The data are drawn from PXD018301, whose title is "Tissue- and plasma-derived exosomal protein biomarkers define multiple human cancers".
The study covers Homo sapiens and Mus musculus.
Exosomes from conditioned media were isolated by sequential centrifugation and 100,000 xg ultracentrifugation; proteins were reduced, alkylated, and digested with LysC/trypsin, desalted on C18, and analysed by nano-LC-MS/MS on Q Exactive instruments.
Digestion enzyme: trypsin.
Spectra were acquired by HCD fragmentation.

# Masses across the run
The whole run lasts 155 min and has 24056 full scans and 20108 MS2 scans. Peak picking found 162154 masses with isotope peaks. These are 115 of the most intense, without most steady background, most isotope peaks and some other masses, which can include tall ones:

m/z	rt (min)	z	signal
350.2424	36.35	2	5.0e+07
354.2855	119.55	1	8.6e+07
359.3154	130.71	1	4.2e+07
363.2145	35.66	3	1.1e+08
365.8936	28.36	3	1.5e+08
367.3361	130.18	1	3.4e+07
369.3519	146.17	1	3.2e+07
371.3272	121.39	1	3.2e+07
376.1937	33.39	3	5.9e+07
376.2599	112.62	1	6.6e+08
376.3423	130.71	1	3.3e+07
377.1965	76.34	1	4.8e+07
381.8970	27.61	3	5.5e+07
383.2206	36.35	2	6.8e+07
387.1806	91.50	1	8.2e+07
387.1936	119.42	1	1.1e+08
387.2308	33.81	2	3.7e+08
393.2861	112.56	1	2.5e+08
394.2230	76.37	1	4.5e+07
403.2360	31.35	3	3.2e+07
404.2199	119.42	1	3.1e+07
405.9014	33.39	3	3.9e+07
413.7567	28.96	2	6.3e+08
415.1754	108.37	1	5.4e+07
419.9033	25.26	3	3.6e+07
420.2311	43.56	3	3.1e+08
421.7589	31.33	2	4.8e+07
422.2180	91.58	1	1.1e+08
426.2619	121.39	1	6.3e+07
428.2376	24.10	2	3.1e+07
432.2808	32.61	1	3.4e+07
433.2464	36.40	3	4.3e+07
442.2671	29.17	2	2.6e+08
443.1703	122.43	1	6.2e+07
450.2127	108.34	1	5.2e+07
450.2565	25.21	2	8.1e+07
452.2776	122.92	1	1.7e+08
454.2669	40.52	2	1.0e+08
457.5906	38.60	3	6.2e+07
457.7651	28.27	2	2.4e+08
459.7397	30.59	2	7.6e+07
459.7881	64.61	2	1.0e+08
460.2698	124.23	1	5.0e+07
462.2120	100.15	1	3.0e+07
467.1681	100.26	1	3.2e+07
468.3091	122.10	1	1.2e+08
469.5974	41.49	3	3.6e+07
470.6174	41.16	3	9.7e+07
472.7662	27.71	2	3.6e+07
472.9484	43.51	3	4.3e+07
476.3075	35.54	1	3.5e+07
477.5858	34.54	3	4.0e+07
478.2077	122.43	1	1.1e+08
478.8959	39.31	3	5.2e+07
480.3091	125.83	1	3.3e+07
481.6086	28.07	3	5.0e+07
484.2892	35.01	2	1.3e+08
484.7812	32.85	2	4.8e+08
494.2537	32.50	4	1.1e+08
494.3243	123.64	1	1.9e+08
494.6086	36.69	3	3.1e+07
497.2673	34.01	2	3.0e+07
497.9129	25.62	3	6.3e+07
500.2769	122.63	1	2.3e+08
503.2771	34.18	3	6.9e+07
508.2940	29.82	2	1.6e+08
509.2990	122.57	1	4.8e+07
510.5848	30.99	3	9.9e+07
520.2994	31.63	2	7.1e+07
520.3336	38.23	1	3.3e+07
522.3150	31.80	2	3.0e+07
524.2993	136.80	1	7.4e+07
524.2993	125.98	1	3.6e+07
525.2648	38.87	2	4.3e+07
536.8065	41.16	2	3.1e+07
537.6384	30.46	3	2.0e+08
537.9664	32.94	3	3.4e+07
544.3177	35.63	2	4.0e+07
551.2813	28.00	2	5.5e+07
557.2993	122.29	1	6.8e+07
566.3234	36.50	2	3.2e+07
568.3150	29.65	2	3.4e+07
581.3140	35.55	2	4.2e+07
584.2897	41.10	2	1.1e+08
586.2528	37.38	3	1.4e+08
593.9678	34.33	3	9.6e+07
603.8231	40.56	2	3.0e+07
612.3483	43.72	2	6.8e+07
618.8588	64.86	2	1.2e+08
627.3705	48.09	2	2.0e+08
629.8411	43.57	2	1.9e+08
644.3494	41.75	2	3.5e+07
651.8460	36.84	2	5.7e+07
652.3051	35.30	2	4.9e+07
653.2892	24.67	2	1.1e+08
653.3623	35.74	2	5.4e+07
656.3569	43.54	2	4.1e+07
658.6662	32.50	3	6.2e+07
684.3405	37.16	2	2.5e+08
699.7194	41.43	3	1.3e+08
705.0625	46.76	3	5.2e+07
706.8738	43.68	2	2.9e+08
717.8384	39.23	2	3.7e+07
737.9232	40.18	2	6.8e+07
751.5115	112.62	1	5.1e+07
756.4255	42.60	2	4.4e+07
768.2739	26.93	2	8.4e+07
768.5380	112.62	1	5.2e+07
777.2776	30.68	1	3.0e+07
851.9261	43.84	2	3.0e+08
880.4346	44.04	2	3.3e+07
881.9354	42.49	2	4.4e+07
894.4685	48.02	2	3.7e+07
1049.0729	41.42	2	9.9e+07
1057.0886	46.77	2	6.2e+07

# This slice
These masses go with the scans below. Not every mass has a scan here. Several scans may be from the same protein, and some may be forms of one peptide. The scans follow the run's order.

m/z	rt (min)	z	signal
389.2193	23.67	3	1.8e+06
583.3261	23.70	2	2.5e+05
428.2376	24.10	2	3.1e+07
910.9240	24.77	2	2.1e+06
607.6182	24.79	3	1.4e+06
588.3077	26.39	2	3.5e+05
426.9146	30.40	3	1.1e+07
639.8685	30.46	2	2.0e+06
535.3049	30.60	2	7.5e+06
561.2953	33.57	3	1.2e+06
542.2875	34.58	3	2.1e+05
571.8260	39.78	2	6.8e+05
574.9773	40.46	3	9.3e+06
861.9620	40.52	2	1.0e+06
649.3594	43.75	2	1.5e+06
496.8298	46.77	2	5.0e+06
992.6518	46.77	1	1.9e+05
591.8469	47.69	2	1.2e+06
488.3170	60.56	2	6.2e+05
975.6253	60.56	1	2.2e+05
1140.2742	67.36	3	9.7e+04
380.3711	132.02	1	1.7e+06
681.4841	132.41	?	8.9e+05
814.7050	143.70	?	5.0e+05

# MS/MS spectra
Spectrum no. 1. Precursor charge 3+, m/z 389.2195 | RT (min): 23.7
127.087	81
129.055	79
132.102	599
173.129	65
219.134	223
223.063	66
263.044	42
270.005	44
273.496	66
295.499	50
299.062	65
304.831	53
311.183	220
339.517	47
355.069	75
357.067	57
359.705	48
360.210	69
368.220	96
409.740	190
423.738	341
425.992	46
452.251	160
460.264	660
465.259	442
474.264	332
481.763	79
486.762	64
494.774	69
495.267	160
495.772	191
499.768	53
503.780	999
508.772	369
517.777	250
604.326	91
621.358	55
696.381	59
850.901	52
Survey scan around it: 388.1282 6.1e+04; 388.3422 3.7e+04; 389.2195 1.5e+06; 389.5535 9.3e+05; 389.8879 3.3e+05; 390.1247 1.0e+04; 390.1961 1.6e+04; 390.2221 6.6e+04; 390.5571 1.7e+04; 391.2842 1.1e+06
Sequence: GPRGPRPQTSL 0.99
Protein: Gag-Pol polyprotein (Q1KYL9, Mus musculus)
Ions assigned:
| m/z | ion |
|---|---|
| 132.102 | y1 +L |
| 219.134 | y2 +S |
| 311.183 | b3 +GPR |
| 465.259 | b5 +GP |
| 621.358 | b6 +R |
| 359.705 | b7^2 +P |
| 423.738 | b8^2 +Q |
| 474.264 | b9^2 +T |
| 517.777 | b10^2 +S |
| 604.326 | b6-NH3 |
| 508.772 | b10-H2O^2 |
| 127.087 | a2 |

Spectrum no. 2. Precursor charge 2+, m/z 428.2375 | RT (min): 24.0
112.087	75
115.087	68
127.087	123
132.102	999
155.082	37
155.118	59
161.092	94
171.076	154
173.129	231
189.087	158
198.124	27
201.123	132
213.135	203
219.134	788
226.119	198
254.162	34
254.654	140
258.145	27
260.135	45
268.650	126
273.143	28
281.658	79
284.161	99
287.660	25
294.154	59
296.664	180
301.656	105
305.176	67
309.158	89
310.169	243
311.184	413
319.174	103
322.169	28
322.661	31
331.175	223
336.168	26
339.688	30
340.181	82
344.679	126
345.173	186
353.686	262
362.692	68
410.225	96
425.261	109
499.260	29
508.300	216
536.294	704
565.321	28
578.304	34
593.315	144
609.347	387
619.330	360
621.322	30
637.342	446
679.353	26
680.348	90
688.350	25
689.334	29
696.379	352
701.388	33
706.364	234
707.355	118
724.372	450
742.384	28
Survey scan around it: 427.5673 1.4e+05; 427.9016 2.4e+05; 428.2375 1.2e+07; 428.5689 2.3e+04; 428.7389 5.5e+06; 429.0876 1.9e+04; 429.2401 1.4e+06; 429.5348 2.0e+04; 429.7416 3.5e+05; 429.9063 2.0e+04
Relative to scan 1, this peptide measures about 310.18 Da lighter. The peaks in common include that scan's b3, y1 and y2. Moved by the same mass, divided by the ion's charge: scan 1's b5 to 155.082 (b2 here), b8^2 to 268.650 (b5^2 here), b9^2 to 319.174 (b6^2 here), b10^2 to 362.692 (b7^2 here).
Sequence: GPRPQTSL 0.95
Protein: Gag-Pol polyprotein (Q1KYL9, Mus musculus)
Ions assigned:
| m/z | ion |
|---|---|
| 132.102 | y1 +L |
| 219.134 | y2 +S |
| 701.388 | y6 |
| 155.082 | b2 +GP |
| 311.184 | b3 +R |
| 536.294 | b5 +PQ |
| 268.650 | b5^2 |
| 637.342 | b6 +T |
| 319.174 | b6^2 |
| 724.372 | b7 +S |
| 362.692 | b7^2 |
| 201.123 | y2-H2O |
| 294.154 | b3-NH3 |
| 260.135 | b5-NH3^2 |
| 619.330 | b6-H2O |
| 310.169 | b6-H2O^2 |
| 706.364 | b7-H2O |
| 707.355 | b7-NH3 |
| 353.686 | b7-H2O^2 |
| 127.087 | a2 |
| 508.300 | a5 |
| 609.347 | a6 |
| 696.379 | a7 |
| 161.092 | internal TS-CO |
| 171.076 | internal TS-H2O |
| 189.087 | internal TS |
| 198.124 | internal PQ-CO |
| 226.119 | internal PQ |
| 254.162 | internal PR |
| 112.087 | Imm-R-NH3 |

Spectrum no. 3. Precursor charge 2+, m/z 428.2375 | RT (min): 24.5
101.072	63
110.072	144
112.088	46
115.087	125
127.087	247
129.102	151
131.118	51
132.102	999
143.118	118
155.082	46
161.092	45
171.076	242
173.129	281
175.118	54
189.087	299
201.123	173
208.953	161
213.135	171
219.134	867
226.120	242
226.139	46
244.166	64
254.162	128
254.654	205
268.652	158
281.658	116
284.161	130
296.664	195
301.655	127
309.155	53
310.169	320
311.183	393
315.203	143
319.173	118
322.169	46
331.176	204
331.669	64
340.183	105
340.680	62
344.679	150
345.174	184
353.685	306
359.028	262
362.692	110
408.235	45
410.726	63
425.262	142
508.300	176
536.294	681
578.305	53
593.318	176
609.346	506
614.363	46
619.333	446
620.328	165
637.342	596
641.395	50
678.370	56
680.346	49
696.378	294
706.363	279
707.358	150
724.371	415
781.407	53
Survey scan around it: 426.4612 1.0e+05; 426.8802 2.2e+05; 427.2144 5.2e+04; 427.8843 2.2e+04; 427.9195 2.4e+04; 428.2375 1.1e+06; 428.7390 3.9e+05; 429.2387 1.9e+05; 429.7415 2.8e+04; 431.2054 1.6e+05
Same precursor as scan 2. The peaks in common include scan 2's b5, b5^2, b6, b6^2, b7, b7^2, y1 and y2.
Sequence: GPRPQTSL 0.99
Protein: Gag-Pol polyprotein (Q1KYL9, Mus musculus)
Ions assigned:
| m/z | ion |
|---|---|
| 132.102 | y1 +L |
| 219.134 | y2 +S |
| 155.082 | b2 +GP |
| 311.183 | b3 +R |
| 408.235 | b4 +P |
| 536.294 | b5 +Q |
| 268.652 | b5^2 |
| 637.342 | b6 +T |
| 319.173 | b6^2 |
| 724.371 | b7 +S |
| 362.692 | b7^2 |
| 201.123 | y2-H2O |
| 619.333 | b6-H2O |
| 310.169 | b6-H2O^2 |
| 706.363 | b7-H2O |
| 353.685 | b7-H2O^2 |
| 127.087 | a2 |
| 508.300 | a5 |
| 609.346 | a6 |
| 696.378 | a7 |
| 161.092 | internal TS-CO |
| 171.076 | internal TS-H2O |
| 189.087 | internal TS |
| 226.120 | internal PQ |
| 254.162 | internal PR |
| 101.072 | Imm-Q |
| 112.088 | Imm-R-NH3 |

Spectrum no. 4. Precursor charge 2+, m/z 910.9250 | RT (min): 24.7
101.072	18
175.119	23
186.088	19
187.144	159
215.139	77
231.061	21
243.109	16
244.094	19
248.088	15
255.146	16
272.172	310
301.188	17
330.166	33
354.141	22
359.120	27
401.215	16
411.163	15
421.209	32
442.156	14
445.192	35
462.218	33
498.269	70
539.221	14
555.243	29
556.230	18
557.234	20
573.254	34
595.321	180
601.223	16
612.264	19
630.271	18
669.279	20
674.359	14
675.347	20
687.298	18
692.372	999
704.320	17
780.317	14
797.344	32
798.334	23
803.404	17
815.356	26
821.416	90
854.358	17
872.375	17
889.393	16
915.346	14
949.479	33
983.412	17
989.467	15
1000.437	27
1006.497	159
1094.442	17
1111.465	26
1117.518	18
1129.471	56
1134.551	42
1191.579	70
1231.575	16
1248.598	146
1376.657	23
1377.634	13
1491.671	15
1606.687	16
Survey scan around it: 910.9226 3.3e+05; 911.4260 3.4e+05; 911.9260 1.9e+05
Sequence: TLDDQGGQGQEPPPEPR 0.99
Protein: Gag-Pol polyprotein (Q1KYL9, Mus musculus)
Ions assigned:
| m/z | ion |
|---|---|
| 175.119 | y1 +R |
| 272.172 | y2 +P |
| 401.215 | y3 +E |
| 498.269 | y4 +P |
| 595.321 | y5 +P |
| 692.372 | y6 +P |
| 821.416 | y7 +E |
| 949.479 | y8 +Q |
| 1006.497 | y9 +G |
| 1134.551 | y10 +Q |
| 1191.579 | y11 +G |
| 1248.598 | y12 +G |
| 1376.657 | y13 +Q |
| 1491.671 | y14 +D |
| 215.139 | b2 +TL |
| 330.166 | b3 +D |
| 445.192 | b4 +D |
| 573.254 | b5 +Q |
| 630.271 | b6 +G |
| 687.298 | b7 +G |
| 815.356 | b8 +Q |
| 872.375 | b9 +G |
| 1000.437 | b10 +Q |
| 1129.471 | b11 +E |
| 255.146 | y2-NH3 |
| 674.359 | y6-H2O |
| 675.347 | y6-NH3 |
| 803.404 | y7-H2O |
| 989.467 | y9-NH3 |
| 1117.518 | y10-NH3 |
| 1231.575 | y12-NH3 |
| 555.243 | b5-H2O |
| 556.230 | b5-NH3 |
| 612.264 | b6-H2O |
| 669.279 | b7-H2O |
| 797.344 | b8-H2O |
| 798.334 | b8-NH3 |
| 854.358 | b9-H2O |
| 983.412 | b10-NH3 |
| 1111.465 | b11-H2O |
| 187.144 | a2 |
| 186.088 | internal QG |
| 231.061 | internal DD |
| 243.109 | internal QGG |
| 244.094 | internal DQ |
| 359.120 | internal DDQ |
| 421.209 | internal EPPP |
| 101.072 | Imm-Q |

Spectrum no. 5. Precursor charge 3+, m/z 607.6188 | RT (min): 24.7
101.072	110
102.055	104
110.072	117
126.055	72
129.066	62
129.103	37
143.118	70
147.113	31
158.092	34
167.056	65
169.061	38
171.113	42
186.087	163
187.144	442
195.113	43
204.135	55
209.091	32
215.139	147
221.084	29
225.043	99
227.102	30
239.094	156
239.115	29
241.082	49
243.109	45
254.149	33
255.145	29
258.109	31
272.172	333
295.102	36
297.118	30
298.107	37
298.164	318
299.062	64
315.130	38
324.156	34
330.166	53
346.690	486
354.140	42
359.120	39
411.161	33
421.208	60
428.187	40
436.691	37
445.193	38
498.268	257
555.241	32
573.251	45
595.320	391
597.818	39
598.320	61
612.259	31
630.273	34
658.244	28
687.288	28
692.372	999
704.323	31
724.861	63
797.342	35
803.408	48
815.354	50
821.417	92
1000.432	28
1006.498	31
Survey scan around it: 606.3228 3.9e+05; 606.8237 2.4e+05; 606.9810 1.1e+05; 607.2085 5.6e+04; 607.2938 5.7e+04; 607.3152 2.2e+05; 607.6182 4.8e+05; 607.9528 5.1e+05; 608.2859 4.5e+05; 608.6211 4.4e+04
The same neutral mass as scan 4, in a different charge state and at about the same time. The peaks in common include scan 4's b8, b10, y2, y4, y5, y6, y7 and y9.
Sequence: TLDDQGGQGQEPPPEPR 0.99
Protein: Gag-Pol polyprotein (Q1KYL9, Mus musculus)
Ions assigned:
| m/z | ion |
|---|---|
| 272.172 | y2 +PR |
| 498.268 | y4 +PE |
| 595.320 | y5 +P |
| 298.164 | y5^2 |
| 692.372 | y6 +P |
| 346.690 | y6^2 |
| 821.417 | y7 +E |
| 1006.498 | y9 +GQ |
| 215.139 | b2 +TL |
| 330.166 | b3 +D |
| 445.193 | b4 +D |
| 573.251 | b5 +Q |
| 630.273 | b6 +G |
| 687.288 | b7 +G |
| 815.354 | b8 +Q |
| 1000.432 | b10 +GQ |
| 158.092 | y1-NH3 |
| 255.145 | y2-NH3 |
| 803.408 | y7-H2O |
| 555.241 | b5-H2O |
| 612.259 | b6-H2O |
| 797.342 | b8-H2O |
| 187.144 | a2 |
| 186.087 | internal QG |
| 195.113 | internal PP |
| 209.091 | internal EP-H2O |
| 227.102 | internal EP |
| 243.109 | internal QGG |
| 258.109 | internal QE |
| 297.118 | internal GQE-H2O |
| 315.130 | internal GQE |
| 324.156 | internal EPP |
| 359.120 | internal DDQ |
| 421.208 | internal EPPP |
| 101.072 | Imm-Q |
| 102.055 | Imm-E |

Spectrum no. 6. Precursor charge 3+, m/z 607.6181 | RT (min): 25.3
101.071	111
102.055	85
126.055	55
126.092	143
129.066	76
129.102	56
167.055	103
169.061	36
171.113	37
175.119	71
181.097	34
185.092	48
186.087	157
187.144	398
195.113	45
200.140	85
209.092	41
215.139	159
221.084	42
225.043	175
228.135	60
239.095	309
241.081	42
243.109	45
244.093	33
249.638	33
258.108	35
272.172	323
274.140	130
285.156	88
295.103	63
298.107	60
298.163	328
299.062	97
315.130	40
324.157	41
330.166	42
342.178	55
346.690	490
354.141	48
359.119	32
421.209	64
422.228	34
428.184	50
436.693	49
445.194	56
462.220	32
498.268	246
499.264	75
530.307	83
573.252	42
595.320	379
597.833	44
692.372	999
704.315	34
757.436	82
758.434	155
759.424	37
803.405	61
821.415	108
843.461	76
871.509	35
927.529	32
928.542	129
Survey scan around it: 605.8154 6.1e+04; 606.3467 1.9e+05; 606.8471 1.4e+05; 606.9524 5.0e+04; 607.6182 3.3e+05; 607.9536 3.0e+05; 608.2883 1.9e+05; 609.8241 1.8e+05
The same precursor as scan 5. The peaks in common include that scan's b5, y2, y4, y5, y5^2, y6, y6^2 and y7.
Sequence: TLDDQGGQGQEPPPEPR 0.99
Protein: Gag-Pol polyprotein (Q1KYL9, Mus musculus)
Ions assigned:
| m/z | ion |
|---|---|
| 175.119 | y1 +R |
| 272.172 | y2 +P |
| 498.268 | y4 +PE |
| 249.638 | y4^2 |
| 595.320 | y5 +P |
| 298.163 | y5^2 |
| 692.372 | y6 +P |
| 346.690 | y6^2 |
| 821.415 | y7 +E |
| 215.139 | b2 +TL |
| 330.166 | b3 +D |
| 445.194 | b4 +D |
| 573.252 | b5 +Q |
| 803.405 | y7-H2O |
| 187.144 | a2 |
| 186.087 | internal QG |
| 195.113 | internal PP |
| 243.109 | internal QGG |
| 244.093 | internal DQ |
| 258.108 | internal QE |
| 315.130 | internal GQE |
| 324.157 | internal EPP |
| 359.119 | internal DDQ |
| 421.209 | internal EPPP |
| 101.071 | Imm-Q |
| 102.055 | Imm-E |

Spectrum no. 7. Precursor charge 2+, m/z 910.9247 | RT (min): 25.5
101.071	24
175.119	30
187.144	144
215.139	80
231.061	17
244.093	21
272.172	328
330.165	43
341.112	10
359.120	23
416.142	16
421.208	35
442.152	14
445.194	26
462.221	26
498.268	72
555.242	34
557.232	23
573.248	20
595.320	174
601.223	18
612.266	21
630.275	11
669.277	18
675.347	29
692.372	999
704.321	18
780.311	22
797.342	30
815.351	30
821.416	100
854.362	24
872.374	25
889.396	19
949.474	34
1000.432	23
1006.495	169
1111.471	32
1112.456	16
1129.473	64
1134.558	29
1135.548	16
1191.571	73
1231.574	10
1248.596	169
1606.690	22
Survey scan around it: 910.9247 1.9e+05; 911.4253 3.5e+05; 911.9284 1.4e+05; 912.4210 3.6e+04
Same neutral mass as scan 5, at another charge. The peaks in common include scan 5's b8, b10, y2, y4, y5, y6, y7 and y9.
Sequence: TLDDQGGQGQEPPPEPR 0.99
Protein: Gag-Pol polyprotein (Q1KYL9, Mus musculus)
Ions assigned:
| m/z | ion |
|---|---|
| 175.119 | y1 +R |
| 272.172 | y2 +P |
| 498.268 | y4 +PE |
| 595.320 | y5 +P |
| 692.372 | y6 +P |
| 821.416 | y7 +E |
| 949.474 | y8 +Q |
| 1006.495 | y9 +G |
| 1134.558 | y10 +Q |
| 1191.571 | y11 +G |
| 1248.596 | y12 +G |
| 215.139 | b2 +TL |
| 330.165 | b3 +D |
| 445.194 | b4 +D |
| 573.248 | b5 +Q |
| 630.275 | b6 +G |
| 815.351 | b8 +GQ |
| 872.374 | b9 +G |
| 1000.432 | b10 +Q |
| 1129.473 | b11 +E |
| 675.347 | y6-NH3 |
| 1231.574 | y12-NH3 |
| 555.242 | b5-H2O |
| 612.266 | b6-H2O |
| 669.277 | b7-H2O |
| 797.342 | b8-H2O |
| 854.362 | b9-H2O |
| 1111.471 | b11-H2O |
| 1112.456 | b11-NH3 |
| 187.144 | a2 |
| 231.061 | internal DD |
| 244.093 | internal DQ |
| 359.120 | internal DDQ |
| 416.142 | internal DDQG |
| 421.208 | internal EPPP |
| 101.071 | Imm-Q |

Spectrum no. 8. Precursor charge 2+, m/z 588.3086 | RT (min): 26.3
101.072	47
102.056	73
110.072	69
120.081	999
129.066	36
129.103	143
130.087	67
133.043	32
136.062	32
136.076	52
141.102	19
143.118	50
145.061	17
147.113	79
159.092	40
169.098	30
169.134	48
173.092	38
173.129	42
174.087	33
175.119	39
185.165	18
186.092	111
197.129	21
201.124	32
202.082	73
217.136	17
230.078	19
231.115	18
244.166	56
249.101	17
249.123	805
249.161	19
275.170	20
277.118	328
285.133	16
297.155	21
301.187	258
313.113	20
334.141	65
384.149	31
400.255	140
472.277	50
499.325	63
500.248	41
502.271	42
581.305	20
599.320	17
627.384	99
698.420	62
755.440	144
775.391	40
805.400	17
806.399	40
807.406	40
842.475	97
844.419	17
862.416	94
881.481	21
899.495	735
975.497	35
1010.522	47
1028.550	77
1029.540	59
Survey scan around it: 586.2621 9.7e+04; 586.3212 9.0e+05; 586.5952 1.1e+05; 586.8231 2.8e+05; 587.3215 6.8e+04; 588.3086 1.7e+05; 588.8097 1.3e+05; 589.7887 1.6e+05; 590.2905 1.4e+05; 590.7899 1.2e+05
Sequence: FEGSGAQVVGPK 0.99
Protein: Gag-Pol polyprotein (Q1KYL9, Mus musculus)
Ions assigned:
| m/z | ion |
|---|---|
| 147.113 | y1 +K |
| 244.166 | y2 +P |
| 301.187 | y3 +G |
| 400.255 | y4 +V |
| 499.325 | y5 +V |
| 627.384 | y6 +Q |
| 698.420 | y7 +A |
| 755.440 | y8 +G |
| 842.475 | y9 +S |
| 899.495 | y10 +G |
| 1028.550 | y11 +E |
| 277.118 | b2 +FE |
| 334.141 | b3 +G |
| 129.103 | y1-H2O |
| 130.087 | y1-NH3 |
| 881.481 | y10-H2O |
| 1010.522 | y11-H2O |
| 249.123 | a2 |
| 129.066 | internal GA |
| 145.061 | internal GS |
| 202.082 | internal GSG |
| 101.072 | Imm-Q |
| 102.056 | Imm-E |
| 120.081 | Imm-F |

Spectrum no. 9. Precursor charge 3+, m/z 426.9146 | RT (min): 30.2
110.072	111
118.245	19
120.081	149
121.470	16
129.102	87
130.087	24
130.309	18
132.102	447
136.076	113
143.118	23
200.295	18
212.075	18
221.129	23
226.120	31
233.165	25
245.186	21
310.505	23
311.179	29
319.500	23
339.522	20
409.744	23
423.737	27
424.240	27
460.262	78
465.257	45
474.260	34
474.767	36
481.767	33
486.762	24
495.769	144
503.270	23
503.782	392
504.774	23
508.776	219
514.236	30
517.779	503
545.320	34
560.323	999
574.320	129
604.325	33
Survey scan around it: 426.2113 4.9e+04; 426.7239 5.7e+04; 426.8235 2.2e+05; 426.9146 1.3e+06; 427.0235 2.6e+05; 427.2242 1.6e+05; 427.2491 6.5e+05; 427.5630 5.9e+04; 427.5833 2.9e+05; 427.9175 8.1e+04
Compared with scan 1, this peptide measures about 113.09 Da heavier. Recurring here: scan 1's b5, b8^2, b9^2, b10^2 and y1.
Sequence: GPRGPRPQTSLL 0.99
Protein: Gag-Pol polyprotein (Q1KYL9, Mus musculus)
Ions assigned:
| m/z | ion |
|---|---|
| 132.102 | y1 +L |
| 245.186 | y2 +L |
| 465.257 | b5 |
| 423.737 | b8^2 +RPQ |
| 474.260 | b9^2 +T |
| 517.779 | b10^2 +S |
| 574.320 | b11^2 +L |
| 508.776 | b10-H2O^2 |
| 424.240 | b8^2+i |

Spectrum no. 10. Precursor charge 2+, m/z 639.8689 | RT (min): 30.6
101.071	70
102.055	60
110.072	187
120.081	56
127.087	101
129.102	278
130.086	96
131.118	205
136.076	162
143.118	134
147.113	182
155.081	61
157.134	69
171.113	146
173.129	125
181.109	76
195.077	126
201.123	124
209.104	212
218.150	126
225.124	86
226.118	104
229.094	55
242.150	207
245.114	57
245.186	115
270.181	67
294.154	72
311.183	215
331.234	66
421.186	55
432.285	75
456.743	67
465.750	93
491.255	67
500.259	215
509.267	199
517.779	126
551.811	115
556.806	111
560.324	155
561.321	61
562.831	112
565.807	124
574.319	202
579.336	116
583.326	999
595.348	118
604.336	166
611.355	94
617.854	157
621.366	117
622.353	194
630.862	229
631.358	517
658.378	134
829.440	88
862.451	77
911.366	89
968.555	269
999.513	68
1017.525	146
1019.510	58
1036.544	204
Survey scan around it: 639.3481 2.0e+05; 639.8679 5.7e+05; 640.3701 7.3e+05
The same neutral mass as scan 9, at another charge and at about the same time. The peaks in common include that scan's b10^2, b11^2 and y2.
Sequence: GPRGPRPQTSLL 0.99
Protein: Gag-Pol polyprotein (Q1KYL9, Mus musculus)
Ions assigned:
| m/z | ion |
|---|---|
| 245.186 | y2 +LL |
| 561.321 | y5 +QTS |
| 658.378 | y6 +P |
| 968.555 | y9 +GPR |
| 562.831 | y10^2 +R |
| 611.355 | y11^2 +P |
| 155.081 | b2 +GP |
| 311.183 | b3 +R |
| 517.779 | b10^2 |
| 574.319 | b11^2 +L |
| 294.154 | b3-NH3 |
| 604.336 | b6-NH3 |
| 829.440 | b8-NH3 |
| 465.750 | b9-NH3^2 |
| 1017.525 | b10-NH3 |
| 509.267 | b10-NH3^2 |
| 565.807 | b11-NH3^2 |
| 127.087 | a2 |
| 630.862 | precursor-H2O^2 |
| 631.358 | precursor-NH3^2 |
| 101.071 | Imm-Q |

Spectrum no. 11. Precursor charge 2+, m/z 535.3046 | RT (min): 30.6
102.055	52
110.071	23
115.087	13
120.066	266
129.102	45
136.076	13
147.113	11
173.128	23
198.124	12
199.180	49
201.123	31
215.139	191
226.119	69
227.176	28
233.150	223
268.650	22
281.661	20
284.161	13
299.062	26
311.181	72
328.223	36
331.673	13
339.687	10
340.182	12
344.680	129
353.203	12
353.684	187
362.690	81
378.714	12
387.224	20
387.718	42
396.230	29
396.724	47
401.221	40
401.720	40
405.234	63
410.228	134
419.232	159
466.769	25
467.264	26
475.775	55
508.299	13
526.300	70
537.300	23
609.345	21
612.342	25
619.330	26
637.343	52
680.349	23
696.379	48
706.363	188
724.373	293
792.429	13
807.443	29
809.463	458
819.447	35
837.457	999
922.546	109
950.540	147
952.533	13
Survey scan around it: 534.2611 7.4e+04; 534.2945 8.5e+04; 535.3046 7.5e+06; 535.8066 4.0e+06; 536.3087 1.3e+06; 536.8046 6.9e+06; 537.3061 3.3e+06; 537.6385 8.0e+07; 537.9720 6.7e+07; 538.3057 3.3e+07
Compared with scan 2, the neutral mass is about 214.13 Da heavier. The peaks in common include scan 2's b3, b5^2, b6, b7 and b7^2.
Sequence: GPRPQTSLLT 0.99
Protein: Gag-Pol polyprotein (Q1KYL9, Mus musculus)
Ions assigned:
| m/z | ion |
|---|---|
| 120.066 | y1 +T |
| 233.150 | y2 +L |
| 311.181 | b3 +GPR |
| 268.650 | b5^2 +PQ |
| 637.343 | b6 +T |
| 724.373 | b7 +S |
| 362.690 | b7^2 |
| 837.457 | b8 +L |
| 419.232 | b8^2 |
| 950.540 | b9 +L |
| 475.775 | b9^2 |
| 102.055 | y1-H2O |
| 215.139 | y2-H2O |
| 328.223 | y3-H2O |
| 619.330 | b6-H2O |
| 706.363 | b7-H2O |
| 353.684 | b7-H2O^2 |
| 819.447 | b8-H2O |
| 410.228 | b8-H2O^2 |
| 466.769 | b9-H2O^2 |
| 467.264 | b9-NH3^2 |
| 609.345 | a6 |
| 696.379 | a7 |
| 809.463 | a8 |
| 922.546 | a9 |
| 526.300 | precursor-H2O^2 |
| 173.128 | internal SL-CO |
| 198.124 | internal PQ-CO |
| 199.180 | internal LL-CO |
| 201.123 | internal SL |
| 226.119 | internal PQ |
| 227.176 | internal LL |

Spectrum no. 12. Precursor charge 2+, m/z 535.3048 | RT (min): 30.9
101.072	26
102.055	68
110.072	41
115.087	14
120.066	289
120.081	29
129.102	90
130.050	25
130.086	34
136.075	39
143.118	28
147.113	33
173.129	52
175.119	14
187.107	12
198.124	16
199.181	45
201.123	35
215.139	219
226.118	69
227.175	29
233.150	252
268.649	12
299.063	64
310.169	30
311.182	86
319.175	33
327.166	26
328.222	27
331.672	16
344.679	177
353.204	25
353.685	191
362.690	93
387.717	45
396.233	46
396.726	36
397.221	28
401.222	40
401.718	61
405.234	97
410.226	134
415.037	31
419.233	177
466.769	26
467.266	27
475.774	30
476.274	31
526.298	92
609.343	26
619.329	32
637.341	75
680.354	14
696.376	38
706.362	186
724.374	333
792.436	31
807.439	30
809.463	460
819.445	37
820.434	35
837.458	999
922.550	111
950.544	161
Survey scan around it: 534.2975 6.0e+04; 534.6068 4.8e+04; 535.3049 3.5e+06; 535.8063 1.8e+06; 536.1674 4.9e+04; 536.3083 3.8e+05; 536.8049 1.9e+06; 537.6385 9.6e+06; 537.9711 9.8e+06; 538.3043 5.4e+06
Same precursor as scan 11 and at about the same time. Shared peaks include that scan's b7, b7^2, b8, b8^2, b9, b9^2, y1 and y2.
Sequence: GPRPQTSLLT 0.99
Protein: Gag-Pol polyprotein (Q1KYL9, Mus musculus)
Ions assigned:
| m/z | ion |
|---|---|
| 120.066 | y1 +T |
| 233.150 | y2 +L |
| 311.182 | b3 +GPR |
| 268.649 | b5^2 +PQ |
| 637.341 | b6 +T |
| 319.175 | b6^2 |
| 724.374 | b7 +S |
| 362.690 | b7^2 |
| 837.458 | b8 +L |
| 419.233 | b8^2 |
| 950.544 | b9 +L |
| 475.774 | b9^2 |
| 102.055 | y1-H2O |
| 215.139 | y2-H2O |
| 328.222 | y3-H2O |
| 619.329 | b6-H2O |
| 310.169 | b6-H2O^2 |
| 706.362 | b7-H2O |
| 353.685 | b7-H2O^2 |
| 819.445 | b8-H2O |
| 820.434 | b8-NH3 |
| 410.226 | b8-H2O^2 |
| 466.769 | b9-H2O^2 |
| 467.266 | b9-NH3^2 |
| 609.343 | a6 |
| 696.376 | a7 |
| 809.463 | a8 |
| 922.550 | a9 |
| 526.298 | precursor-H2O^2 |
| 173.129 | internal SL-CO |
| 198.124 | internal PQ-CO |
| 199.181 | internal LL-CO |
| 201.123 | internal SL |
| 226.118 | internal PQ |
| 227.175 | internal LL |
| 327.166 | internal PQT |
| 101.072 | Imm-Q |
| 476.274 | b9^2+i |

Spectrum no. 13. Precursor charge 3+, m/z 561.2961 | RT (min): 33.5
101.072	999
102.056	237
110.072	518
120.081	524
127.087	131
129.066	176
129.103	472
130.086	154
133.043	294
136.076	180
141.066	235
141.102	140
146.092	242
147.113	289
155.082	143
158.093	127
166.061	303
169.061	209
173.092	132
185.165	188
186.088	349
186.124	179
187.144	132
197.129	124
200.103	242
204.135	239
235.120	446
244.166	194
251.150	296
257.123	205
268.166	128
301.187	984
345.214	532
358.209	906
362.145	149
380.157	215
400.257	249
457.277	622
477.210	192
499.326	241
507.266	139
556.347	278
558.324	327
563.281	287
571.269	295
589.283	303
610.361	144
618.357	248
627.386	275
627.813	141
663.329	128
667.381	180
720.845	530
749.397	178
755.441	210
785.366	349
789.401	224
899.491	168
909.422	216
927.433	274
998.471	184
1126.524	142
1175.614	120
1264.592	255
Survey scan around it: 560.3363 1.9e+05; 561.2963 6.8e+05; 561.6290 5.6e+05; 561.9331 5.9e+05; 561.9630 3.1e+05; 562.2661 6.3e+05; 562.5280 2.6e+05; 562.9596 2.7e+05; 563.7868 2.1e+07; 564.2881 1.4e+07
Sequence: (+57.02)-AQIHFEGSGAQVVGPK 0.40 or AQIH(+57.02)FEGSGAQVVGPK 0.40
Protein: Gag-Pol polyprotein (Q1KYL9, Mus musculus)
Ions assigned (best match):
| m/z | ion |
|---|---|
| 147.113 | y1 +K |
| 244.166 | y2 +P |
| 301.187 | y3 +G |
| 400.257 | y4 +V |
| 499.326 | y5 +V |
| 627.386 | y6 +Q |
| 755.441 | y8 +GA |
| 899.491 | y10 +GS |
| 1175.614 | y12 +FE |
| 129.066 | b1 +(+57.02)-A |
| 257.123 | b2 +Q |
| 507.266 | b4 +IH |
| 927.433 | b8 |
| 129.103 | y1-H2O |
| 130.086 | y1-NH3 |
| 610.361 | y6-NH3 |
| 909.422 | b8-H2O |
| 1264.592 | b12-H2O |
| 101.072 | a1 |
| 102.056 | Imm-E |
| 110.072 | Imm-H |
| 120.081 | Imm-F |

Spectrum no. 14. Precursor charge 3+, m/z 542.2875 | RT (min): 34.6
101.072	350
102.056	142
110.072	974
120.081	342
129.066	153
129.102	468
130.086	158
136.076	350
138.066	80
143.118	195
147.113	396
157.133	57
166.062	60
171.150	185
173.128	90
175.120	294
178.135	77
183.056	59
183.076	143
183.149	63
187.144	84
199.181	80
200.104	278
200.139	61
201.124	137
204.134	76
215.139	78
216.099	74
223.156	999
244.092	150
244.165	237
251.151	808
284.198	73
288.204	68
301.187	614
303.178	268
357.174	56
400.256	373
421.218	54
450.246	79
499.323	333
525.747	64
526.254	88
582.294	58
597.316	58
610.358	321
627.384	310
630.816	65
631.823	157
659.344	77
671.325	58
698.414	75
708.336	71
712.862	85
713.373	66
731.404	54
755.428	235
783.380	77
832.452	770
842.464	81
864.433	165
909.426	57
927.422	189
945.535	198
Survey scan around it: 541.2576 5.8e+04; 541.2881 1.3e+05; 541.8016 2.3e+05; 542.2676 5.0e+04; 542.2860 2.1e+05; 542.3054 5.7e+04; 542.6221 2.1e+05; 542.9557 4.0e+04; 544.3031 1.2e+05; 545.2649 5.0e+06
Against scan 8, this peptide measures about 449.24 Da heavier. Recurring here: scan 8's y1, y2, y3, y4, y5, y6, y7 and y9. Moved by the same mass: that scan's b3 to 783.380 (b7 here).
Sequence: AQIHFEGSGAQVVGPK 0.99
Protein: Gag-Pol polyprotein (Q1KYL9, Mus musculus)
Ions assigned:
| m/z | ion |
|---|---|
| 147.113 | y1 +K |
| 244.165 | y2 +P |
| 301.187 | y3 +G |
| 400.256 | y4 +V |
| 499.323 | y5 +V |
| 627.384 | y6 +Q |
| 698.414 | y7 +A |
| 842.464 | y9 +SG |
| 713.373 | y14^2 |
| 200.104 | b2 +AQ |
| 450.246 | b4 +IH |
| 597.316 | b5 +F |
| 783.380 | b7 +EG |
| 927.422 | b9 +SG |
| 129.102 | y1-H2O |
| 130.086 | y1-NH3 |
| 610.358 | y6-NH3 |
| 183.076 | b2-NH3 |
| 708.336 | b6-H2O |
| 909.426 | b9-H2O |
| 129.066 | internal GA |
| 216.099 | internal SGA |
| 223.156 | internal IH-CO |
| 251.151 | internal IH |
| 101.072 | Imm-Q |
| 102.056 | Imm-E |
| 110.072 | Imm-H |
| 120.081 | Imm-F |

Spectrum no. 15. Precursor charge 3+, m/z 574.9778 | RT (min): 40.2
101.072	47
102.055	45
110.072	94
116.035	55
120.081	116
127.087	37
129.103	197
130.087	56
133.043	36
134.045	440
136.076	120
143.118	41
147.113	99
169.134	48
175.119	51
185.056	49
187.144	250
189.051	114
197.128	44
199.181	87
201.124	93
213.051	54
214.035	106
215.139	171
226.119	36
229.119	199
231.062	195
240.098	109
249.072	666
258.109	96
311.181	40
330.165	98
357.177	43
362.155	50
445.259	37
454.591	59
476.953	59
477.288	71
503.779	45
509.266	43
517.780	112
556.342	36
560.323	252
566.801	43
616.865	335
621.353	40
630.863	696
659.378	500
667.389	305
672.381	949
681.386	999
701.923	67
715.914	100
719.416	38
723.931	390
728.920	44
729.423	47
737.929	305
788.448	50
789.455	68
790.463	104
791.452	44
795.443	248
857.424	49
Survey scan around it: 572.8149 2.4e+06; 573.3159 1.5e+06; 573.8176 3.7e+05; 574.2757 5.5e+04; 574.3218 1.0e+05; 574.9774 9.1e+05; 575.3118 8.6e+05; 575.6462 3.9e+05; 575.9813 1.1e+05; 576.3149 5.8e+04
Compared with scan 1, this peptide measures about 557.27 Da heavier. Recurring here: that scan's b3, b6 and b10^2.
Sequence: GPRGPRPQTSLLTLDD 0.90
Protein: Gag-Pol polyprotein (Q1KYL9, Mus musculus)
Ions assigned:
| m/z | ion |
|---|---|
| 134.045 | y1 +D |
| 249.072 | y2 +D |
| 362.155 | y3 +L |
| 311.181 | b3 +GPR |
| 621.353 | b6 +GPR |
| 517.780 | b10^2 |
| 630.863 | b12^2 +LL |
| 681.386 | b13^2 +T |
| 737.929 | b14^2 +L |
| 795.443 | b15^2 +D |
| 116.035 | y1-H2O |
| 231.062 | y2-H2O |
| 509.266 | b10-NH3^2 |
| 672.381 | b13-H2O^2 |
| 728.920 | b14-H2O^2 |
| 729.423 | b14-NH3^2 |
| 127.087 | a2 |
| 187.144 | internal LT-CO |
| 197.128 | internal LT-H2O |
| 201.124 | internal SL |
| 215.139 | internal LT |
| 226.119 | internal PQ |
| 229.119 | internal LD |
| 330.165 | internal TLD |
| 101.072 | Imm-Q |

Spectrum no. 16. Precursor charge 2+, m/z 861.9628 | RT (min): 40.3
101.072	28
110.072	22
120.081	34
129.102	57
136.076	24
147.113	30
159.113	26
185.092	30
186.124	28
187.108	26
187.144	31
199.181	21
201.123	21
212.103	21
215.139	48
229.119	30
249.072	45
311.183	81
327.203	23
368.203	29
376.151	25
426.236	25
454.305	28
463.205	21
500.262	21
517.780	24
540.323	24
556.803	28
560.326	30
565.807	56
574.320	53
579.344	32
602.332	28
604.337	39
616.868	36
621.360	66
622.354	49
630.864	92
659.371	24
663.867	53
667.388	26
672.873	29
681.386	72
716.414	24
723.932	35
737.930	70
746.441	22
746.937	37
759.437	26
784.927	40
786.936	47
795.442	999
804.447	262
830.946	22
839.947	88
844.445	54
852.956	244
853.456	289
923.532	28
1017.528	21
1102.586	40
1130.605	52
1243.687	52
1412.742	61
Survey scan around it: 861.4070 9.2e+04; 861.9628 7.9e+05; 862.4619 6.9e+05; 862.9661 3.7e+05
The same neutral mass as scan 15, at another charge and at about the same time. Recurring here: scan 15's b3, b6, b10^2, b12^2, b13^2, b14^2, b15^2 and y2.
Sequence: GPRGPRPQTSLLTLDD 0.99
Protein: Gag-Pol polyprotein (Q1KYL9, Mus musculus)
Ions assigned:
| m/z | ion |
|---|---|
| 249.072 | y2 +DD |
| 463.205 | y4 +TL |
| 1412.742 | y13 |
| 784.927 | y14^2 +R |
| 311.183 | b3 +GPR |
| 368.203 | b4 +G |
| 621.360 | b6 +PR |
| 517.780 | b10^2 |
| 574.320 | b11^2 +L |
| 630.864 | b12^2 +L |
| 681.386 | b13^2 +T |
| 737.930 | b14^2 +L |
| 795.442 | b15^2 +D |
| 604.337 | b6-NH3 |
| 1017.528 | b10-NH3 |
| 1130.605 | b11-NH3 |
| 565.807 | b11-NH3^2 |
| 1243.687 | b12-NH3 |
| 622.354 | b12-NH3^2 |
| 672.873 | b13-NH3^2 |
| 786.936 | b15-NH3^2 |
| 852.956 | precursor-H2O^2 |
| 853.456 | precursor-NH3^2 |
| 187.144 | internal LT-CO |
| 201.123 | internal SL |
| 215.139 | internal LT |
| 229.119 | internal LD |
| 101.072 | Imm-Q |

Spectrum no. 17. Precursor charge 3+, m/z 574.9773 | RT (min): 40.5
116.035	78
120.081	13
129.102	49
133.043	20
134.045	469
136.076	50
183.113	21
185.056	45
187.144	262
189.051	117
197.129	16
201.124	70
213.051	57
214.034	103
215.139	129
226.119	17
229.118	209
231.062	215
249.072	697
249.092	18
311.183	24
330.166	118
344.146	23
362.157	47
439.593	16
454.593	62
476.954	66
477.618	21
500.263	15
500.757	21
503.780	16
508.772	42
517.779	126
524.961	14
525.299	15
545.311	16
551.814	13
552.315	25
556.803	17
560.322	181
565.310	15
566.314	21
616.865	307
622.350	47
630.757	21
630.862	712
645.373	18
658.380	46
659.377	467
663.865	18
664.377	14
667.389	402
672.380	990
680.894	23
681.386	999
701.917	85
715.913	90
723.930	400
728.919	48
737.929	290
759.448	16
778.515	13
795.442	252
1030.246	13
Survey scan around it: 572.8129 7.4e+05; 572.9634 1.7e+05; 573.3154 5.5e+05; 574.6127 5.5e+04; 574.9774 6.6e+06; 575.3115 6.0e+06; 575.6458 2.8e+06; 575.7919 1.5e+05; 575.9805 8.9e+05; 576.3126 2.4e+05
Same neutral mass as scan 16, in a different charge state and at about the same time. Recurring here: scan 16's b3, b10^2, b12^2, b13^2, b14^2, b15^2 and y2.
Sequence: GPRGPRPQTSLLTLDD 0.90
Protein: Gag-Pol polyprotein (Q1KYL9, Mus musculus)
Ions assigned:
| m/z | ion |
|---|---|
| 134.045 | y1 +D |
| 249.072 | y2 +D |
| 362.157 | y3 +L |
| 311.183 | b3 +GPR |
| 517.779 | b10^2 |
| 630.862 | b12^2 +LL |
| 681.386 | b13^2 +T |
| 737.929 | b14^2 +L |
| 795.442 | b15^2 +D |
| 116.035 | y1-H2O |
| 231.062 | y2-H2O |
| 344.146 | y3-H2O |
| 508.772 | b10-H2O^2 |
| 565.310 | b11-H2O^2 |
| 622.350 | b12-NH3^2 |
| 672.380 | b13-H2O^2 |
| 728.919 | b14-H2O^2 |
| 183.113 | internal SL-H2O |
| 187.144 | internal LT-CO |
| 197.129 | internal LT-H2O |
| 201.124 | internal SL |
| 215.139 | internal LT |
| 226.119 | internal PQ |
| 229.118 | internal LD |
| 330.166 | internal TLD |

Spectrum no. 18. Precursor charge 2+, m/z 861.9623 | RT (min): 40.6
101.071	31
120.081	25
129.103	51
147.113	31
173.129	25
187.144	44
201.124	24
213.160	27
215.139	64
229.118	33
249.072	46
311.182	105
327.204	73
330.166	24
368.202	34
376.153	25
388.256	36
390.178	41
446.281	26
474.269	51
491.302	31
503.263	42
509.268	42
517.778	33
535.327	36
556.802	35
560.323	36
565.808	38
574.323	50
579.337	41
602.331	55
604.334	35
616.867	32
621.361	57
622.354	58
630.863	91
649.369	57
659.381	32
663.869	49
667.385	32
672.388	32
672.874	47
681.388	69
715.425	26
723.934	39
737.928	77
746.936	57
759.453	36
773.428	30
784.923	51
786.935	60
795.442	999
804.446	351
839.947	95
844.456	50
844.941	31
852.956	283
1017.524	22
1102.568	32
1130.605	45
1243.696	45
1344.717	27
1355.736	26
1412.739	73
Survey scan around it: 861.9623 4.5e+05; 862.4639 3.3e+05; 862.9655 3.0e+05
Same neutral mass as scan 17, at another charge and at about the same time. Recurring here: scan 17's b3, b10^2, b12^2, b13^2, b14^2, b15^2 and y2.
Sequence: GPRGPRPQTSLLTLDD 0.99
Protein: Gag-Pol polyprotein (Q1KYL9, Mus musculus)
Ions assigned:
| m/z | ion |
|---|---|
| 249.072 | y2 +DD |
| 1102.568 | y10 |
| 1412.739 | y13 +GPR |
| 784.923 | y14^2 +R |
| 311.182 | b3 +GPR |
| 368.202 | b4 +G |
| 621.361 | b6 +PR |
| 517.778 | b10^2 |
| 574.323 | b11^2 +L |
| 630.863 | b12^2 +L |
| 681.388 | b13^2 +T |
| 737.928 | b14^2 +L |
| 795.442 | b15^2 +D |
| 604.334 | b6-NH3 |
| 1017.524 | b10-NH3 |
| 509.268 | b10-NH3^2 |
| 1130.605 | b11-NH3 |
| 565.808 | b11-NH3^2 |
| 1243.696 | b12-NH3 |
| 622.354 | b12-NH3^2 |
| 672.388 | b13-H2O^2 |
| 672.874 | b13-NH3^2 |
| 786.935 | b15-NH3^2 |
| 852.956 | precursor-H2O^2 |
| 173.129 | internal SL-CO |
| 187.144 | internal LT-CO |
| 201.124 | internal SL |
| 215.139 | internal LT |
| 229.118 | internal LD |
| 330.166 | internal TLD |
| 101.071 | Imm-Q |

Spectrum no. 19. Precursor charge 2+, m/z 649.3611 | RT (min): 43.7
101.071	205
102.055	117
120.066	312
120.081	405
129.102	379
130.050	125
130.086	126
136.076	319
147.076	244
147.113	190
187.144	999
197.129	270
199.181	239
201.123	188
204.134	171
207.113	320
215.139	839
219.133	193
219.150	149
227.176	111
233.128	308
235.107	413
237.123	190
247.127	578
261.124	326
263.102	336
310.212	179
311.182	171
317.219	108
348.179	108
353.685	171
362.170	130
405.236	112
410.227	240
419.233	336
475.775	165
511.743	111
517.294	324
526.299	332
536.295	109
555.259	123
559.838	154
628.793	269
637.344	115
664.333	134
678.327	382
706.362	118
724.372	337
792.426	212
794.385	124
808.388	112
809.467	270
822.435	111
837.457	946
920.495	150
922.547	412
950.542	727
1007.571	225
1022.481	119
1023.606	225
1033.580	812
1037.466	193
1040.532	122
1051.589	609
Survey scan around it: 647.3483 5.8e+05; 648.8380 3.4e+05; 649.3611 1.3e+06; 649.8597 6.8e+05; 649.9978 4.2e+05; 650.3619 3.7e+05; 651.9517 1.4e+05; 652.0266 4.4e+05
Compared with scan 12, this peptide measures about 228.11 Da heavier. The peaks in common include scan 12's b3, b6, b7, b8, b8^2, b9 and b9^2. Moved by the same mass: that scan's y1 to 348.179 (y3 here).
Sequence: GPRPQTSLLTLD 0.99
Protein: Gag-Pol polyprotein (Q1KYL9, Mus musculus)
Ions assigned:
| m/z | ion |
|---|---|
| 247.127 | y2 +LD |
| 348.179 | y3 +T |
| 311.182 | b3 +GPR |
| 536.295 | b5 +PQ |
| 637.344 | b6 +T |
| 724.372 | b7 +S |
| 837.457 | b8 +L |
| 419.233 | b8^2 |
| 950.542 | b9 +L |
| 475.775 | b9^2 |
| 1051.589 | b10 +T |
| 526.299 | b10^2 |
| 706.362 | b7-H2O |
| 353.685 | b7-H2O^2 |
| 410.227 | b8-H2O^2 |
| 1033.580 | b10-H2O |
| 517.294 | b10-H2O^2 |
| 809.467 | a8 |
| 922.547 | a9 |
| 101.071 | Imm-Q |

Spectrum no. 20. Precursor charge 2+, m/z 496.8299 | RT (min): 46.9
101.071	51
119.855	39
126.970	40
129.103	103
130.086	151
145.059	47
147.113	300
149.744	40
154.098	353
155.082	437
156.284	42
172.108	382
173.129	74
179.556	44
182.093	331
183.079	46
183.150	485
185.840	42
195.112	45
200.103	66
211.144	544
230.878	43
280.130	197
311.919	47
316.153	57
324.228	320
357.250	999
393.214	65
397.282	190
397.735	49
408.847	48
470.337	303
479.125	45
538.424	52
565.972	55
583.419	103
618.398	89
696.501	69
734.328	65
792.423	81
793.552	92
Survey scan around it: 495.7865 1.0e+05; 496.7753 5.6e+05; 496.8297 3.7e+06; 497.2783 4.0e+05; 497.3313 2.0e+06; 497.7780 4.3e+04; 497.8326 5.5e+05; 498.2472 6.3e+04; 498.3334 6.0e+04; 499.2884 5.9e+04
Sequence: QAPLIIPLK 0.99
Protein: Gag-Pol polyprotein (Q1KYL9, Mus musculus)
Ions assigned:
| m/z | ion |
|---|---|
| 147.113 | y1 +K |
| 357.250 | y3 +PL |
| 470.337 | y4 +I |
| 583.419 | y5 +I |
| 696.501 | y6 +L |
| 793.552 | y7 +P |
| 397.282 | y7^2 |
| 200.103 | b2 +QA |
| 129.103 | y1-H2O |
| 130.086 | y1-NH3 |
| 182.093 | b2-H2O |
| 183.079 | b2-NH3 |
| 280.130 | b3-NH3 |
| 393.214 | b4-NH3 |
| 618.398 | b6-H2O |
| 101.071 | a1 |
| 172.108 | a2 |
| 183.150 | internal PL-CO |
| 211.144 | internal PL |
| 324.228 | internal PLI |

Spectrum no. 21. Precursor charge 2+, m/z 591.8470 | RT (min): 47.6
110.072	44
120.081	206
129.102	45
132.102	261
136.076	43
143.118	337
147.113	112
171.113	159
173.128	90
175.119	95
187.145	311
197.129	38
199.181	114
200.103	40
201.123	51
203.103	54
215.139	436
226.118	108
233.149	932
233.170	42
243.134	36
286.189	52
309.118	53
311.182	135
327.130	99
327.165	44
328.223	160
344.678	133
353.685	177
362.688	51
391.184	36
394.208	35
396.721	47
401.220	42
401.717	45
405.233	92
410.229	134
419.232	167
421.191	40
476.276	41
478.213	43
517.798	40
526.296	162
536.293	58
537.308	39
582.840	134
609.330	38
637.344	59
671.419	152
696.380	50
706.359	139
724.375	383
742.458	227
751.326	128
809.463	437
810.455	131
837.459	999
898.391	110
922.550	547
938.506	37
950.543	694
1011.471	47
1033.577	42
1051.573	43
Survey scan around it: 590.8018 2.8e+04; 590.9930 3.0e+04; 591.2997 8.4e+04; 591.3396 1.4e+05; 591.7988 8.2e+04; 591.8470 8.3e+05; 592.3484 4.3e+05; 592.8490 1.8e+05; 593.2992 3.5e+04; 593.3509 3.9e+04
Against scan 12, this peptide measures about 113.08 Da heavier. The peaks in common include scan 12's b3, b6, b7, b7^2, b8, b8^2 and b9. Shifted by that mass: scan 12's y1 to 233.149 (y2 here).
Sequence: GPRPQTSLLTL 0.99
Protein: Gag-Pol polyprotein (Q1KYL9, Mus musculus)
Ions assigned:
| m/z | ion |
|---|---|
| 132.102 | y1 +L |
| 233.149 | y2 +T |
| 311.182 | b3 +GPR |
| 536.293 | b5 +PQ |
| 637.344 | b6 +T |
| 724.375 | b7 +S |
| 362.688 | b7^2 |
| 837.459 | b8 +L |
| 419.232 | b8^2 |
| 950.543 | b9 +L |
| 1051.573 | b10 +T |
| 526.296 | b10^2 |
| 215.139 | y2-H2O |
| 328.223 | y3-H2O |
| 706.359 | b7-H2O |
| 353.685 | b7-H2O^2 |
| 410.229 | b8-H2O^2 |
| 1033.577 | b10-H2O |
| 696.380 | a7 |
| 809.463 | a8 |
| 922.550 | a9 |
| 582.840 | precursor-H2O^2 |
| 173.128 | internal SL-CO |
| 201.123 | internal SL |
| 226.118 | internal PQ |
| 327.165 | internal PQT |

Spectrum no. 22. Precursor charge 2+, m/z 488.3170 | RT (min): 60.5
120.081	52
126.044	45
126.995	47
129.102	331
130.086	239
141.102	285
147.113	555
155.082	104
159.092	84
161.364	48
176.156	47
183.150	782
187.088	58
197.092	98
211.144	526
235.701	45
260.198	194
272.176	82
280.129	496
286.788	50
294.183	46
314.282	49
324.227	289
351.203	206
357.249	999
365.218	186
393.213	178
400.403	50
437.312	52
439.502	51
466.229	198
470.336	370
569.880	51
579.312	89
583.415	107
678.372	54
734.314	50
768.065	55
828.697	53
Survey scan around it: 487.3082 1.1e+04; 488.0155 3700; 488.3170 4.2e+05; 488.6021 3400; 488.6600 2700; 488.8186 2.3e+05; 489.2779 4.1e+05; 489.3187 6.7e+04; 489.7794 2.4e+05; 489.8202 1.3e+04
Against scan 20, this peptide measures about 17.03 Da lighter. The peaks in common include scan 20's y1, y3, y4 and y5.
Sequence: (-17.03)-QAPLIIPLK 0.99
Protein: Gag-Pol polyprotein (Q1KYL9, Mus musculus)
Ions assigned:
| m/z | ion |
|---|---|
| 147.113 | y1 +K |
| 260.198 | y2 +L |
| 357.249 | y3 +P |
| 470.336 | y4 +I |
| 583.415 | y5 +I |
| 280.129 | b3 +(-17.03)-QAP |
| 393.213 | b4 +L |
| 129.102 | y1-H2O |
| 130.086 | y1-NH3 |
| 155.082 | a2 |
| 365.218 | a4 |
| 183.150 | internal PL-CO |
| 211.144 | internal PL |
| 324.227 | internal PLI |
| 437.312 | internal PLII |

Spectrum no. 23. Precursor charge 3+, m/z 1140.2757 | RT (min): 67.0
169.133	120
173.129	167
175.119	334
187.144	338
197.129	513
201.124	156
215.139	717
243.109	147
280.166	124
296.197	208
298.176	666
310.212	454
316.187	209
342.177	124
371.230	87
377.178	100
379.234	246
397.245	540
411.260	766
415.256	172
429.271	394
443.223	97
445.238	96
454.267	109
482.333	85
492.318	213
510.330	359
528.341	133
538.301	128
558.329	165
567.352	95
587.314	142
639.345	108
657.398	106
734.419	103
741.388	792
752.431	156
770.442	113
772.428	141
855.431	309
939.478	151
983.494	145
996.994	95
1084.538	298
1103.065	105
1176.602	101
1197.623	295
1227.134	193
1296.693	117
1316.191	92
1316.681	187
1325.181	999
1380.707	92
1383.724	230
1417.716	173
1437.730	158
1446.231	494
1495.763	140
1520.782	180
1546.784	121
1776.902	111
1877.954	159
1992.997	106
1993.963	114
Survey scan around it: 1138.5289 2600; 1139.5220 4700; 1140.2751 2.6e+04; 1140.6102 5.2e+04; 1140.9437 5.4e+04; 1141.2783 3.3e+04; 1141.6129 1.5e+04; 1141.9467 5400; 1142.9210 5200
Sequence: ITLTVGGQPVTFLVDTGAQHSVLTQNPGPLSDR 0.99
Protein: Gag-Pol polyprotein (Q1KYL9, Mus musculus)
Ions assigned:
| m/z | ion |
|---|---|
| 175.119 | y1 +R |
| 377.178 | y3 +SD |
| 587.314 | y5 +PL |
| 741.388 | y7 +PG |
| 855.431 | y8 +N |
| 983.494 | y9 +Q |
| 1084.538 | y10 +T |
| 1197.623 | y11 +L |
| 1296.693 | y12 +V |
| 1383.724 | y13 +S |
| 1520.782 | y14 +H |
| 1776.902 | y17 +GAQ |
| 1877.954 | y18 +T |
| 939.478 | y18^2 |
| 996.994 | y19^2 +D |
| 1103.065 | y21^2 +LV |
| 1176.602 | y22^2 +F |
| 1227.134 | y23^2 +T |
| 1325.181 | y25^2 +PV |
| 1417.716 | y27^2 +GQ |
| 1446.231 | y28^2 +G |
| 1495.763 | y29^2 +V |
| 215.139 | b2 +IT |
| 429.271 | b4 +LT |
| 528.341 | b5 +V |
| 770.442 | b8 +GGQ |
| 1316.191 | y25-H2O^2 |
| 1316.681 | y25-NH3^2 |
| 1380.707 | y26-NH3^2 |
| 1437.730 | y28-NH3^2 |
| 197.129 | b2-H2O |
| 310.212 | b3-H2O |
| 411.260 | b4-H2O |
| 510.330 | b5-H2O |
| 567.352 | b6-H2O |
| 752.431 | b8-H2O |
| 187.144 | a2 |
| 173.129 | internal TV-CO |
| 201.124 | internal TV |
| 243.109 | internal QN |
| 280.166 | internal PVT-H2O |
| 298.176 | internal PVT |
| 316.187 | internal TLT |
| 342.177 | internal VGGQ |
| 371.230 | internal LTVG |
| 415.256 | internal TLTV |
| 558.329 | internal PVTFL |
| 657.398 | internal PVTFLV |

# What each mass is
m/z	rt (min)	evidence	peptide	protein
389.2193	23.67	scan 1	GPRGPRPQTSL	Gag-Pol polyprotein (Q1KYL9)
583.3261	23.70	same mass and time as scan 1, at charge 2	GPRGPRPQTSL	Gag-Pol polyprotein (Q1KYL9)
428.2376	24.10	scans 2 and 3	GPRPQTSL	Gag-Pol polyprotein (Q1KYL9)
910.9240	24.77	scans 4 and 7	TLDDQGGQGQEPPPEPR	Gag-Pol polyprotein (Q1KYL9)
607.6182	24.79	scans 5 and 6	TLDDQGGQGQEPPPEPR	Gag-Pol polyprotein (Q1KYL9)
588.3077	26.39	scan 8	FEGSGAQVVGPK	Gag-Pol polyprotein (Q1KYL9)
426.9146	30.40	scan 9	GPRGPRPQTSLL	Gag-Pol polyprotein (Q1KYL9)
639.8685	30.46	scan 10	GPRGPRPQTSLL	Gag-Pol polyprotein (Q1KYL9)
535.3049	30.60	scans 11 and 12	GPRPQTSLLT	Gag-Pol polyprotein (Q1KYL9)
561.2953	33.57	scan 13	(+57.02)-AQIHFEGSGAQVVGPK (site uncertain)	Gag-Pol polyprotein (Q1KYL9)
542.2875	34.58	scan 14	AQIHFEGSGAQVVGPK	Gag-Pol polyprotein (Q1KYL9)
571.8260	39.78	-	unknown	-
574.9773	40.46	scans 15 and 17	GPRGPRPQTSLLTLDD	Gag-Pol polyprotein (Q1KYL9)
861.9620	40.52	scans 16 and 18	GPRGPRPQTSLLTLDD	Gag-Pol polyprotein (Q1KYL9)
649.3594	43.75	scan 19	GPRPQTSLLTLD	Gag-Pol polyprotein (Q1KYL9)
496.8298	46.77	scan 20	QAPLIIPLK	Gag-Pol polyprotein (Q1KYL9)
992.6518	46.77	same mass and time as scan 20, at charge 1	QAPLIIPLK	Gag-Pol polyprotein (Q1KYL9)
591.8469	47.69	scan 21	GPRPQTSLLTL	Gag-Pol polyprotein (Q1KYL9)
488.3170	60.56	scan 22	(-17.03)-QAPLIIPLK	Gag-Pol polyprotein (Q1KYL9)
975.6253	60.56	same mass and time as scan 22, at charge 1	(-17.03)-QAPLIIPLK	Gag-Pol polyprotein (Q1KYL9)
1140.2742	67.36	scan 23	ITLTVGGQPVTFLVDTGAQHSVLTQNPGPLSDR	Gag-Pol polyprotein (Q1KYL9)
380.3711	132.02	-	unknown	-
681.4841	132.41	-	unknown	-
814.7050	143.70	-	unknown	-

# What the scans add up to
- Scans 1, 2, 3, 4, 5, 6, 7, 8, 9, 10, 11, 12, 13, 14, 15, 16, 17, 18, 19, 20, 21, 22 and 23: 12 peptides of Gag-Pol polyprotein (Q1KYL9, Mus musculus). These scans cover residues 522-583, 636-651 and 703-711 of its 1734 residues.